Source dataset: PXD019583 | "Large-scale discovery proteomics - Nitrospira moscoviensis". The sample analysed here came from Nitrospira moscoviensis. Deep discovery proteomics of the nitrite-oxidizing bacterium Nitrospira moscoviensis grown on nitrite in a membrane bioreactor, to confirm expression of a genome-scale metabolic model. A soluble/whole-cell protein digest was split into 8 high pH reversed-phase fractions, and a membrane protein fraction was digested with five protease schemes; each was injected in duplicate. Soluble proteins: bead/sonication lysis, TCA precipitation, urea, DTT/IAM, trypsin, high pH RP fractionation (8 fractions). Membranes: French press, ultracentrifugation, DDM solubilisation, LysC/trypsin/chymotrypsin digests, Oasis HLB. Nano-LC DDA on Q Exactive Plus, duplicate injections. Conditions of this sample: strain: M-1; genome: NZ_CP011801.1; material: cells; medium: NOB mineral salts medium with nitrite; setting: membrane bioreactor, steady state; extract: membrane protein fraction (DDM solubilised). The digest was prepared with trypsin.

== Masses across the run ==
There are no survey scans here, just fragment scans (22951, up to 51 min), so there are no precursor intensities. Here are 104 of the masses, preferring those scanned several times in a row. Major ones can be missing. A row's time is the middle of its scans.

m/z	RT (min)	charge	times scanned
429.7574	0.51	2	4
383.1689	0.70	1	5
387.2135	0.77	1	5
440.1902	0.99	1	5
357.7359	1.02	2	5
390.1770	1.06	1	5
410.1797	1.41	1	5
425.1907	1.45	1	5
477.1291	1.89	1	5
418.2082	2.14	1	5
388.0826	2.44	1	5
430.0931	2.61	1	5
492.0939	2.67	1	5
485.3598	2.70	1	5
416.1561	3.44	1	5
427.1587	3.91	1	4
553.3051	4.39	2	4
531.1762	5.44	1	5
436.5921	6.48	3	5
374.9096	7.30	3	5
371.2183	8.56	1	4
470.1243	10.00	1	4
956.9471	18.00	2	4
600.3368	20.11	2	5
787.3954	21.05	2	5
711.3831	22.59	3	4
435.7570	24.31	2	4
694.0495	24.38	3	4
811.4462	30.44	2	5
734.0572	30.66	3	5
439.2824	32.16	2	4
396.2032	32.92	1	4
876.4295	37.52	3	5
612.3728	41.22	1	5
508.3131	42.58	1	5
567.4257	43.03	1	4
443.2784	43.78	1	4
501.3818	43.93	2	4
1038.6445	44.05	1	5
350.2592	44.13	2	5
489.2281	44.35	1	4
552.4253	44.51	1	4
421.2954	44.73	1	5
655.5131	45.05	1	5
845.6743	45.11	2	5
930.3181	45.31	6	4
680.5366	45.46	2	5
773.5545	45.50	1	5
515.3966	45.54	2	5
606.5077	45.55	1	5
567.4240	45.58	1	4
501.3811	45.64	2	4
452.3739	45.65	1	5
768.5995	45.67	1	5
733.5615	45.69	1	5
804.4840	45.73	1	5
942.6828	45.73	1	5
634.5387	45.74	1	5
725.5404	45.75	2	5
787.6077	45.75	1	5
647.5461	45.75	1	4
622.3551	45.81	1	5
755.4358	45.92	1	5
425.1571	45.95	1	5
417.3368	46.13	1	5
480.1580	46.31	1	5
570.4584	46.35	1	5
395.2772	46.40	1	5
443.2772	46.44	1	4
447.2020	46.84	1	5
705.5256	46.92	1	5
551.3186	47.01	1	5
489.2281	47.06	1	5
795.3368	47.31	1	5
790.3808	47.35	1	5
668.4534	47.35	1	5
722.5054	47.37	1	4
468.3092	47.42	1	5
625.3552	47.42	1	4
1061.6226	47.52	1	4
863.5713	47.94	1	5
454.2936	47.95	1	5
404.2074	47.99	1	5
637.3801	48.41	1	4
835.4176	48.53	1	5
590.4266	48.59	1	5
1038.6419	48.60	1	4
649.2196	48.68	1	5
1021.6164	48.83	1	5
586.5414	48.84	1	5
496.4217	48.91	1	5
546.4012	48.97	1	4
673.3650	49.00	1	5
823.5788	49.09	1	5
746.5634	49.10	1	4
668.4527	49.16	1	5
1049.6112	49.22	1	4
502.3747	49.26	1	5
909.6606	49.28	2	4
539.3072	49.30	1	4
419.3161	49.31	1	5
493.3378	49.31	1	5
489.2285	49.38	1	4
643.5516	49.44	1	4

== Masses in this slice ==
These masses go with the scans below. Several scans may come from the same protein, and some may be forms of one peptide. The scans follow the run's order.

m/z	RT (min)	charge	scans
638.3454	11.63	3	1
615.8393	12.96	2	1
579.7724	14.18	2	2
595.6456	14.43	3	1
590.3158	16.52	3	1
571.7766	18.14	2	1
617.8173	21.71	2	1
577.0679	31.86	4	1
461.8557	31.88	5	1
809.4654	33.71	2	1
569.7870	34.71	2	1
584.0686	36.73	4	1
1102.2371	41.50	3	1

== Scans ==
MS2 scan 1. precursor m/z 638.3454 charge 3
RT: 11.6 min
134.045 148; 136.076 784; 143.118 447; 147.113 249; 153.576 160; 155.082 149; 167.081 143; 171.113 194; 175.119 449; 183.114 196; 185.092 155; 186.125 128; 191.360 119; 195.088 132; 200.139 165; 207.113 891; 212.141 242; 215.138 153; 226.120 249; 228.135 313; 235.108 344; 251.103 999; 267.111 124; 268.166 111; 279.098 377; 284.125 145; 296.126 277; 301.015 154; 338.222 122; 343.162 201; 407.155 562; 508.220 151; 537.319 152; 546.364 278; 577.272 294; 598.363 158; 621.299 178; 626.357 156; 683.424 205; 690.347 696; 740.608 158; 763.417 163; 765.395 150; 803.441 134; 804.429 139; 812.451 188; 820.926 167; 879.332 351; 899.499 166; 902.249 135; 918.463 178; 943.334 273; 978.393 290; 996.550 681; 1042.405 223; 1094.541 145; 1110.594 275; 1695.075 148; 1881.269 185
Likeliest peptide: KM(+15.99)EATLLNPSEHGLTKK (confident, 99%)
Protein: Small ribosomal subunit protein uS2 (rpsB, A0A0K2GB56)
Labelled peaks: y1 at 147.113, y5 at 546.364, y6 at 683.424, y7 at 812.451, y8 at 899.499, y9 at 996.550, y10 at 1110.594, b5 at 577.272, b6 at 690.347, b7 at 803.441, b2-CH4SO at 212.141, b6-CH4SO at 626.357, PSEHG internal at 508.220, PSEHGL internal at 621.299

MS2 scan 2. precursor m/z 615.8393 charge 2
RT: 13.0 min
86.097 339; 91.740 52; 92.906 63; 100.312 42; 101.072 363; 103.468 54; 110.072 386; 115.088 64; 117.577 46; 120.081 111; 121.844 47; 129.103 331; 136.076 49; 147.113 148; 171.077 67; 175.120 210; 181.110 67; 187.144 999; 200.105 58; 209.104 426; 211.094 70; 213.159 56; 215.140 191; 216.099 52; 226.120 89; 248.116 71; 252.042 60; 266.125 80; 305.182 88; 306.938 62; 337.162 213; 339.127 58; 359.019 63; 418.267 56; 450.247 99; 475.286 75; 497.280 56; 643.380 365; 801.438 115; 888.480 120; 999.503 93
Likeliest peptide: TIQSGTPAGLSAK (confident, 99%)
Protein: Putative ATPase, AAA family (NITMOv2_0800, A0A0K2G8G9)
Labelled peaks: y1 at 147.113, y3 at 305.182, y4 at 418.267, y5 at 475.286, y7 at 643.380, y9 at 801.438, y10 at 888.480, b2 at 215.140, y1-H2O at 129.103, y11-NH3 at 999.503, a2 at 187.144, QS internal at 216.099, PAG internal at 226.120, L/I immonium at 86.097, Q immonium at 101.072

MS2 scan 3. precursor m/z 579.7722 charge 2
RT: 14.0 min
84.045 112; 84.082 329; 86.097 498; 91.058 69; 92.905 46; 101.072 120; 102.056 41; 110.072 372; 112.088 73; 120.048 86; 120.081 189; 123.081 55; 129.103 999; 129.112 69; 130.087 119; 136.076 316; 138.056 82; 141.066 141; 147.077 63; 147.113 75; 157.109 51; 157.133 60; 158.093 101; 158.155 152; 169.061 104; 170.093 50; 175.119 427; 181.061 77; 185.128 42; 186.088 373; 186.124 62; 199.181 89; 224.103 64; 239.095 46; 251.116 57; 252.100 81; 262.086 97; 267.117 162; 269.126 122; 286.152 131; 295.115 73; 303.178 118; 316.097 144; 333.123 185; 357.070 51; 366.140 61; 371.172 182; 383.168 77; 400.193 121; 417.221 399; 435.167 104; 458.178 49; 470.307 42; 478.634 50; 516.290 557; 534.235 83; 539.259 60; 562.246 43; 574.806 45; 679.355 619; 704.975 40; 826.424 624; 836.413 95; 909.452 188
Likeliest peptide: ANM(+15.99)FYVNQR (confident, 99%)
Protein: Small ribosomal subunit protein uS2 (rpsB, A0A0K2GB56)
Labelled peaks: y1 at 175.119, y2 at 303.178, y3 at 417.221, y4 at 516.290, y5 at 679.355, y6 at 826.424, b2 at 186.088, b3 at 333.123, y1-H2O at 157.109, y2-NH3 at 286.152, y3-NH3 at 400.193, b2-NH3 at 169.061, b3-CH4SO at 269.126, b3-NH3 at 316.097, a2 at 158.093, NM(+15.99) internal at 262.086, M(+15.99)FY internal at 458.178, Q-NH3 immonium at 84.045, Q immonium at 101.072, R-NH3 immonium at 112.088, F immonium at 120.081, R immonium at 129.112, Y immonium at 136.076

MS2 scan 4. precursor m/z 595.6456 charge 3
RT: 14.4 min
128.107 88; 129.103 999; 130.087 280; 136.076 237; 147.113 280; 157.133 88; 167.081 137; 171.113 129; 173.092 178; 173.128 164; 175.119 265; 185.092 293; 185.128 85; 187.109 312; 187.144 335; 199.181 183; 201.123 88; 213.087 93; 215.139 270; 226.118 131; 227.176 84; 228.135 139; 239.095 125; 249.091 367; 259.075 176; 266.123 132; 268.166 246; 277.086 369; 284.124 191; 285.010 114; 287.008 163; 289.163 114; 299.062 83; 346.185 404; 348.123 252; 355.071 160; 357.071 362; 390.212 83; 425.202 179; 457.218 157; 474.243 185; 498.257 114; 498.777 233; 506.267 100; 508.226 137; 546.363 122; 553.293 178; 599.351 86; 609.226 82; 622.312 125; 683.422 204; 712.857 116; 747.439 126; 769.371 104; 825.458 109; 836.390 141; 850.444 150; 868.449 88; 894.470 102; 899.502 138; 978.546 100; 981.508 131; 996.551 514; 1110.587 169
Compared with scan 1, the neutral mass is about 128.10 Da lighter. Recurring here: that scan's y1, y5, y6, y8, y9 and y10.
Likeliest peptide: M(+15.99)EATLLNPSEHGLTKK (confident, 99%)
Protein: Small ribosomal subunit protein uS2 (rpsB, A0A0K2GB56)
Labelled peaks: y1 at 147.113, y5 at 546.363, y6 at 683.422, y8 at 899.502, y9 at 996.551, y9++ at 498.777, y10 at 1110.587, b2 at 277.086, b3 at 348.123, y1-H2O at 129.103, y1-NH3 at 130.087, y9-H2O at 978.546, b2-CH4SO at 213.087, b2-H2O at 259.075, b3-CH4SO at 284.124, b5-CH4SO at 498.257, a2 at 249.091

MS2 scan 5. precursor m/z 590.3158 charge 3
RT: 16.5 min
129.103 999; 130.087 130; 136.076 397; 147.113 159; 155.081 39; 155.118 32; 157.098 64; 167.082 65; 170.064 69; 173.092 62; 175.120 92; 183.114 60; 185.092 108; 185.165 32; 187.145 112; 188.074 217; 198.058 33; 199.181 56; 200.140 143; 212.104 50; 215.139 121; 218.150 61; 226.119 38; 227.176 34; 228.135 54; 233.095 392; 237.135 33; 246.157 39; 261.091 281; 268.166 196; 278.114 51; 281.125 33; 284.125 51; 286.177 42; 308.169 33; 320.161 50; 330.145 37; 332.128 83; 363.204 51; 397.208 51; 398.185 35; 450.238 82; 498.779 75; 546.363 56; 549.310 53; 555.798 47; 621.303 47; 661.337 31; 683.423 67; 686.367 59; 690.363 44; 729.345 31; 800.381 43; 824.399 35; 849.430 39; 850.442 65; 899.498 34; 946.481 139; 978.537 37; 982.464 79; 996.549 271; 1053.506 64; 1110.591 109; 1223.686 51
Relative to scan 4, the neutral mass is about 15.99 Da lighter. Shared peaks include that scan's y1, y5, y6, y8, y9, y9++ and y10. Shifted by that mass: that scan's b2 to 261.091, b3 to 332.128.
Likeliest peptide: MEATLLNPSEHGLTKK (confident, 99%)
Protein: Small ribosomal subunit protein uS2 (rpsB, A0A0K2GB56)
Labelled peaks: y1 at 147.113, y5 at 546.363, y6 at 683.423, y8 at 899.498, y9 at 996.549, y9++ at 498.779, y10 at 1110.591, y10++ at 555.798, y11 at 1223.686, b2 at 261.091, b3 at 332.128, y1-H2O at 129.103, y1-NH3 at 130.087, y9-H2O at 978.537, a2 at 233.095, ATL-H2O internal at 268.166, ATL internal at 286.177, PSEHGL internal at 621.303
Apparently also in the isolation window: AKYNPSYPYHVTMAK (3+), giving b2 at 200.140, y2 at 218.150, b3 at 363.204, y4 at 450.238, y5 at 549.310, b6 at 661.337, y6 at 686.367, b7 at 824.399, y7 at 849.430, y8 at 946.481

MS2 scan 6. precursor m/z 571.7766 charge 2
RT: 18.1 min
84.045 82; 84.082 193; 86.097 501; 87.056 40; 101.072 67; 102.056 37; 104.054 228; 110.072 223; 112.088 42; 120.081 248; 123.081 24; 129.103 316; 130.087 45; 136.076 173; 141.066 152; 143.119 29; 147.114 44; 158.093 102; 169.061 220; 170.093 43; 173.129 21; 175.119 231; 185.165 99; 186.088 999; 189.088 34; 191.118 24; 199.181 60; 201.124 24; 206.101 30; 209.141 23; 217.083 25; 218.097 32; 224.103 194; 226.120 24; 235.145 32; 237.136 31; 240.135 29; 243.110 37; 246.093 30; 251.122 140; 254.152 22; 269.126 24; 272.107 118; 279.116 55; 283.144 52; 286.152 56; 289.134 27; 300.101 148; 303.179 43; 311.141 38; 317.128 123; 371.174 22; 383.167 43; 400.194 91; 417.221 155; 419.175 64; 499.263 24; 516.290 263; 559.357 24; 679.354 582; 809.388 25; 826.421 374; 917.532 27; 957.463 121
Compared with scan 3, the neutral mass is about 15.99 Da lighter. The peaks in common include scan 3's b2, y1, y2, y3, y4, y5 and y6. Moved by the same mass: that scan's b3 to 317.128.
Likeliest peptide: ANMFYVNQR (confident, 99%)
Protein: Small ribosomal subunit protein uS2 (rpsB, A0A0K2GB56)
Labelled peaks: y1 at 175.119, y2 at 303.179, y3 at 417.221, y4 at 516.290, y5 at 679.354, y6 at 826.421, y7 at 957.463, b2 at 186.088, b3 at 317.128, y2-NH3 at 286.152, y3-NH3 at 400.194, y4-NH3 at 499.263, y6-NH3 at 809.388, b2-NH3 at 169.061, b3-NH3 at 300.101, a2 at 158.093, a3 at 289.134, NM-CO internal at 218.097, NQ internal at 243.110, NM internal at 246.093, MF-CO internal at 251.122, MF internal at 279.116, FY-CO internal at 283.144, FY internal at 311.141, Q-NH3 immonium at 84.045, N immonium at 87.056, Q immonium at 101.072, M immonium at 104.054, R-NH3 immonium at 112.088, F immonium at 120.081, Y immonium at 136.076

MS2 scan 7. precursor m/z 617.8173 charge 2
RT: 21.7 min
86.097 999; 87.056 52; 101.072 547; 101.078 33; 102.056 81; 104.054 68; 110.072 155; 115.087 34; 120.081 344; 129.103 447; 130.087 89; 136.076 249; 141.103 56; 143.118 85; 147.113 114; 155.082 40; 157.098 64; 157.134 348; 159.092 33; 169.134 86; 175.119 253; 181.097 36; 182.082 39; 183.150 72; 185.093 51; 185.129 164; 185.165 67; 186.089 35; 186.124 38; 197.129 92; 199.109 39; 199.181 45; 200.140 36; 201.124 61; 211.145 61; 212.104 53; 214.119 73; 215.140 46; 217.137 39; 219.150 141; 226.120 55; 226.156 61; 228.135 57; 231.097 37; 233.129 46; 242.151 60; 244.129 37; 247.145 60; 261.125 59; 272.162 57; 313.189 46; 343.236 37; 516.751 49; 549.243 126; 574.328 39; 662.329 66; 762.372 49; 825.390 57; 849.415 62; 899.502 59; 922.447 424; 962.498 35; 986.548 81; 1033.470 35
Likeliest peptide: ALQPYLGGMER (confident, 99%)
Protein: Serine--tRNA ligase (serS, A0A0K2GAW0)
Labelled peaks: y1 at 175.119, y5 at 549.243, y6 at 662.329, y7 at 825.390, y8 at 922.447, b2 at 185.129, b3 at 313.189, y9-NH3 at 1033.470, y9-H2O++ at 516.751, a2 at 157.134, QP internal at 226.120, LGG internal at 228.135, PY-CO internal at 233.129, LQ internal at 242.151, PY internal at 261.125, L/I immonium at 86.097, Q immonium at 101.072, E immonium at 102.056, M immonium at 104.054, Y immonium at 136.076

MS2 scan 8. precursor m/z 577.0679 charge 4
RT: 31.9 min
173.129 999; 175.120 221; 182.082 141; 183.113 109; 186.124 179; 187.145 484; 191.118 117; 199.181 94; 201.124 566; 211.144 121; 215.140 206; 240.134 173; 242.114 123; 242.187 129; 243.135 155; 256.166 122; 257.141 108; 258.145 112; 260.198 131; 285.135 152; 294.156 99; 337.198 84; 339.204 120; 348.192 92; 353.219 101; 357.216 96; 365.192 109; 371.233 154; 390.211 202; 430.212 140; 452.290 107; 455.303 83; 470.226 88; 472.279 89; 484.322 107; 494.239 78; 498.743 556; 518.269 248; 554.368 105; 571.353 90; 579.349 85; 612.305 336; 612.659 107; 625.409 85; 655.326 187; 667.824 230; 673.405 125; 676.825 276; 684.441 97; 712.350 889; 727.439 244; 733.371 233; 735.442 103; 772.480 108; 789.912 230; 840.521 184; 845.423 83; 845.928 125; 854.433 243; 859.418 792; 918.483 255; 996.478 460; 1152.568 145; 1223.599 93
Likeliest peptide: GVVTIKELLEAGVHFGHQTNR (confident, 99%)
Protein: Small ribosomal subunit protein uS2 (rpsB, A0A0K2GB56)
Labelled peaks: y1 at 175.120, y3 at 390.211, y4 at 518.269, y5 at 655.326, y6 at 712.350, y7 at 859.418, y7++ at 430.212, y8 at 996.478, y8++ at 498.743, y10 at 1152.568, y11 at 1223.599, y11++ at 612.305, y12++ at 676.825, y13++ at 733.371, y14++ at 789.912, y15++ at 854.433, y16++ at 918.483, y16+++ at 612.659, b3 at 256.166, b4 at 357.216, b7 at 727.439, b8 at 840.521, y12-H2O++ at 667.824, y15-H2O++ at 845.423, y15-NH3++ at 845.928, b4-H2O at 339.204, b5-H2O at 452.290, VT-CO internal at 173.129, VT-H2O internal at 183.113, TI-CO internal at 187.145, VT internal at 201.124, TI internal at 215.140, KE-H2O internal at 240.134, IK internal at 242.187, EL internal at 243.135, HF-CO internal at 257.141, KE internal at 258.145, HF internal at 285.135, GVH internal at 294.156, IKE-H2O internal at 353.219, AGVH internal at 365.192, IKE internal at 371.233, TIKE internal at 472.279

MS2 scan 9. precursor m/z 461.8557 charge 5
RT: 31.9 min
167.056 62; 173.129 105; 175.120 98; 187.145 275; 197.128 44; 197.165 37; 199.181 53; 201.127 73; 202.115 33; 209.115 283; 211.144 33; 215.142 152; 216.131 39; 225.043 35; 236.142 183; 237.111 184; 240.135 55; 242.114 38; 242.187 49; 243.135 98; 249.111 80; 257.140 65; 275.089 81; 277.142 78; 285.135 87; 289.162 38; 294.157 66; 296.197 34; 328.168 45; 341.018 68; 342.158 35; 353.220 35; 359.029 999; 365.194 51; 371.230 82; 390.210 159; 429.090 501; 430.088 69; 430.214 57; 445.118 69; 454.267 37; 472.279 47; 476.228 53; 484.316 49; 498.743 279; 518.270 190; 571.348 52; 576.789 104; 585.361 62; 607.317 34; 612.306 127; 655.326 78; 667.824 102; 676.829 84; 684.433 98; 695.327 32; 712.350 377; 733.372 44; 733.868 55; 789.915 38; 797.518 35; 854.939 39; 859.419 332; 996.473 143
Same neutral mass as scan 8, in a different charge state and at about the same time. The peaks in common include that scan's y7, y7++, y8, y8++, y11++, y12++, y13++ and y14++.
Likeliest peptide: GVVTIKELLEAGVHFGHQTNR (confident, 99%)
Protein: Small ribosomal subunit protein uS2 (rpsB, A0A0K2GB56)
Labelled peaks: y1 at 175.120, y2 at 289.162, y3 at 390.210, y4 at 518.270, y5 at 655.326, y5++ at 328.168, y6 at 712.350, y7 at 859.419, y7++ at 430.214, y8 at 996.473, y8++ at 498.743, y10++ at 576.789, y11++ at 612.306, y12++ at 676.829, y13++ at 733.372, y14++ at 789.915, y6-NH3 at 695.327, y12-H2O++ at 667.824, GVH internal at 294.157, HFG internal at 342.158, IKE-H2O internal at 353.220, AGVH internal at 365.194, IKE internal at 371.230, TIKE internal at 472.279, IKEL internal at 484.316, y13++ 13C at 733.868

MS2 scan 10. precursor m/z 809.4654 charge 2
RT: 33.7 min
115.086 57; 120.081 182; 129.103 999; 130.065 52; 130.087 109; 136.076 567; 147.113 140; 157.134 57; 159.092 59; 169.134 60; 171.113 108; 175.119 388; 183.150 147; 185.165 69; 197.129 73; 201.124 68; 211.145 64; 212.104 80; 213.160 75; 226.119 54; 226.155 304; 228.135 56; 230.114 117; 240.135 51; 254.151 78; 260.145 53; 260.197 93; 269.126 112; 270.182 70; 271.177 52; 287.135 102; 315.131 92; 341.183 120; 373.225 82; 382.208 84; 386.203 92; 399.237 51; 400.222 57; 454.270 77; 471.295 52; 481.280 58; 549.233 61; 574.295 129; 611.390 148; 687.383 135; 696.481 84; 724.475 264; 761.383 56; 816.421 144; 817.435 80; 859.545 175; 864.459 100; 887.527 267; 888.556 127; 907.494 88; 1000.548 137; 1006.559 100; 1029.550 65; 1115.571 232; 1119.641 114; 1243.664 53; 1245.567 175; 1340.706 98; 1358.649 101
Likeliest peptide: IGTQVLVNEAYAVIK (confident, 99%)
Protein: Putative ATPase, AAA family (NITMOv2_0800, A0A0K2G8G9)
Labelled peaks: y1 at 147.113, y2 at 260.197, y8 at 907.494, y9 at 1006.559, y10 at 1119.641, b2 at 171.113, b4 at 400.222, y1-H2O at 129.103, y1-NH3 at 130.087, b3-H2O at 254.151, b4-H2O at 382.208, b5-H2O at 481.280, GTQ-H2O internal at 269.126, GTQ internal at 287.135, NEA internal at 315.131, GTQV internal at 386.203, Y immonium at 136.076

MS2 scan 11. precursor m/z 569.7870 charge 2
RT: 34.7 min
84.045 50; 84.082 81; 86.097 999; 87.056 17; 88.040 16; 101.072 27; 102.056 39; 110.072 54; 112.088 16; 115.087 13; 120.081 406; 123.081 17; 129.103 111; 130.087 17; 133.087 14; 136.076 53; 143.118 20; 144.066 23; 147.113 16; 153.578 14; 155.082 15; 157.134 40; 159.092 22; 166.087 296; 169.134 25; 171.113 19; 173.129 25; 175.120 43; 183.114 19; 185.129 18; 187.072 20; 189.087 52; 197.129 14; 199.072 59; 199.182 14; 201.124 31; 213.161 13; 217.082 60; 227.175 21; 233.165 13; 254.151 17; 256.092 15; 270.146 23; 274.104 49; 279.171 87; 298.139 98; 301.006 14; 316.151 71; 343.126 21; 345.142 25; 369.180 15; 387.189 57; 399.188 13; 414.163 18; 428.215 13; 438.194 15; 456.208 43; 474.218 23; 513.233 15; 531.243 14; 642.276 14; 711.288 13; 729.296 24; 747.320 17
Likeliest peptide: DTVASGESILF (confident, 99%)
Protein: Small ribosomal subunit protein uS2 (rpsB, A0A0K2GB56)
Labelled peaks: y1 at 166.087, y2 at 279.171, b2 at 217.082, b3 at 316.151, b4 at 387.189, b5 at 474.218, b6 at 531.243, b8 at 747.320, b2-H2O at 199.072, b3-H2O at 298.139, b4-H2O at 369.180, b5-H2O at 456.208, b6-H2O at 513.233, b7-H2O at 642.276, a1 at 88.040, a2 at 189.087, VA-CO internal at 143.118, VA internal at 171.113, TV-CO internal at 173.129, TV-H2O internal at 183.114, GE internal at 187.072, IL-CO internal at 199.182, TV internal at 201.124, IL internal at 227.175, SGE-H2O internal at 256.092, SGE internal at 274.104, ASGE internal at 345.142, E-H2O immonium at 84.045, L/I immonium at 86.097, E immonium at 102.056, F immonium at 120.081

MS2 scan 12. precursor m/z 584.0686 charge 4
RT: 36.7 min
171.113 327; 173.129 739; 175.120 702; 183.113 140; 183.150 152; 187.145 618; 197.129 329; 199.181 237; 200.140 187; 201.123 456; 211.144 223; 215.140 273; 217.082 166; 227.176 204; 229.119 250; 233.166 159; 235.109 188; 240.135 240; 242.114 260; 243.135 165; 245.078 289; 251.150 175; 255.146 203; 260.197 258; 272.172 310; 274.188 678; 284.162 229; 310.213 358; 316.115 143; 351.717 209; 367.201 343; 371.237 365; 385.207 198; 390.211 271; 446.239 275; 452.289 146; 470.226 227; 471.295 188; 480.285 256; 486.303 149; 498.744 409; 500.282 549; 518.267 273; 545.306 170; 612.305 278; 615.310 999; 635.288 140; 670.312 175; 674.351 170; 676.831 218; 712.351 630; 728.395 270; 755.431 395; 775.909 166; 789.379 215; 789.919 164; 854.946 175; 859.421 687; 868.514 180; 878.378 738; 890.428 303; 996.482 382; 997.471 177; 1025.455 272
Relative to scan 8, this peptide measures about 28.00 Da heavier. Shared peaks include that scan's y4, y6, y7, y8, y8++, y11++, y12++ and y14++. Shifted by that mass: that scan's b3 to 284.162, b7 to 755.431, b8 to 868.514.
Likeliest peptide: (+27.99)-GVVTIKELLEAGVHFGHQTNR (probable, 85%) / other (unlikely, 15%)
Protein: Small ribosomal subunit protein uS2 (rpsB, A0A0K2GB56)
Labelled peaks: y1 at 175.120, y3 at 390.211, y4 at 518.267, y6 at 712.351, y7 at 859.421, y8 at 996.482, y8++ at 498.744, y11++ at 612.305, y12++ at 676.831, y14++ at 789.919, b3 at 284.162, b4 at 385.207, b7 at 755.431, b8 at 868.514, b4-H2O at 367.201, b5-H2O at 480.285

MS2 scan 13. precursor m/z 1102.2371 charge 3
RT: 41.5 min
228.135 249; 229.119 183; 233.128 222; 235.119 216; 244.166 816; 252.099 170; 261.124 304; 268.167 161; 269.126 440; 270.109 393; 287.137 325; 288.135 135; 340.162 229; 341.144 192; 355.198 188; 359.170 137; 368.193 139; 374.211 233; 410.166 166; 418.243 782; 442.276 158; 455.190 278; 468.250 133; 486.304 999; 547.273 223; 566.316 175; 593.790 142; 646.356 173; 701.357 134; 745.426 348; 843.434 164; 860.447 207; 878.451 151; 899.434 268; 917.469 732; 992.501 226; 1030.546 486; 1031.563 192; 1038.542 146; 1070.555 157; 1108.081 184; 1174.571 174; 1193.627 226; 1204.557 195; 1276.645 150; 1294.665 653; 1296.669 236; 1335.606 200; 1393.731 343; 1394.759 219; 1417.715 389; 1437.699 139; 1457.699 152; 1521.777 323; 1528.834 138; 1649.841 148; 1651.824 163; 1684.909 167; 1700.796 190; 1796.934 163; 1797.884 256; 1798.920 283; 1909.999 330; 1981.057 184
Likeliest peptide: GQTVDIVAAAYPHALFQGAVTYIGDVLDAATR isolated at M+1 (probable, 95%)
Protein: Putative Cation efflux system protein CzcB (NITMOv2_3909, A0A0K2GH59)
Labelled peaks: y4 at 418.243, y6 at 646.356, y7 at 745.426, y8 at 860.447, y9 at 917.469, y10 at 1030.546, y11 at 1193.627, y12 at 1294.665, y13 at 1393.731, y15 at 1521.777, y16 at 1649.841, y17 at 1796.934, y18 at 1909.999, y19 at 1981.057, y21++ at 1108.081, b3 at 287.137, y8-NH3 at 843.434, y12-H2O at 1276.645, b3-H2O at 269.126, b3-NH3 at 270.109, b4-H2O at 368.193, GAV internal at 228.135, DI internal at 229.119, YP-CO internal at 233.128, PH internal at 235.119, YP internal at 261.124

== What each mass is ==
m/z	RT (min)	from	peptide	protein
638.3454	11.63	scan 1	KM(+15.99)EATLLNPSEHGLTKK	rpsB
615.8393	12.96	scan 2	TIQSGTPAGLSAK	Putative ATPase, AAA family (A0A0K2G8G9)
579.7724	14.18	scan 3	ANM(+15.99)FYVNQR	rpsB
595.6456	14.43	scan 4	M(+15.99)EATLLNPSEHGLTKK	rpsB
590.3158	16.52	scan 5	MEATLLNPSEHGLTKK	rpsB
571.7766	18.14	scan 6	ANMFYVNQR	rpsB
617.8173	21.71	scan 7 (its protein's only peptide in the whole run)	ALQPYLGGMER	serS (rests on one peptide)
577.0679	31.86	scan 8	GVVTIKELLEAGVHFGHQTNR	rpsB
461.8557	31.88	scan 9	GVVTIKELLEAGVHFGHQTNR	rpsB
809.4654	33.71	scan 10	IGTQVLVNEAYAVIK	Putative ATPase, AAA family (A0A0K2G8G9)
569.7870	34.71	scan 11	DTVASGESILF	rpsB
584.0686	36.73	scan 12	(+27.99)-GVVTIKELLEAGVHFGHQTNR	rpsB
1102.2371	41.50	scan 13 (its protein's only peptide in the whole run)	GQTVDIVAAAYPHALFQGAVTYIGDVLDAATR isolated at M+1	Putative Cation efflux system protein CzcB (A0A0K2GH59) (rests on one peptide)

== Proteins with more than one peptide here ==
- Scans 1, 3, 4, 5, 6, 8, 9, 11 and 12: 5 peptides of Small ribosomal subunit protein uS2 (rpsB, A0A0K2GB56). These scans cover residues 2-22, 59-69, 87-95 and 116-132 of its 257 residues.
- Scans 2 and 10: 2 peptides of Putative ATPase, AAA family (NITMOv2_0800, A0A0K2G8G9). These scans cover residues 126-140 and 513-525 of its 582 residues.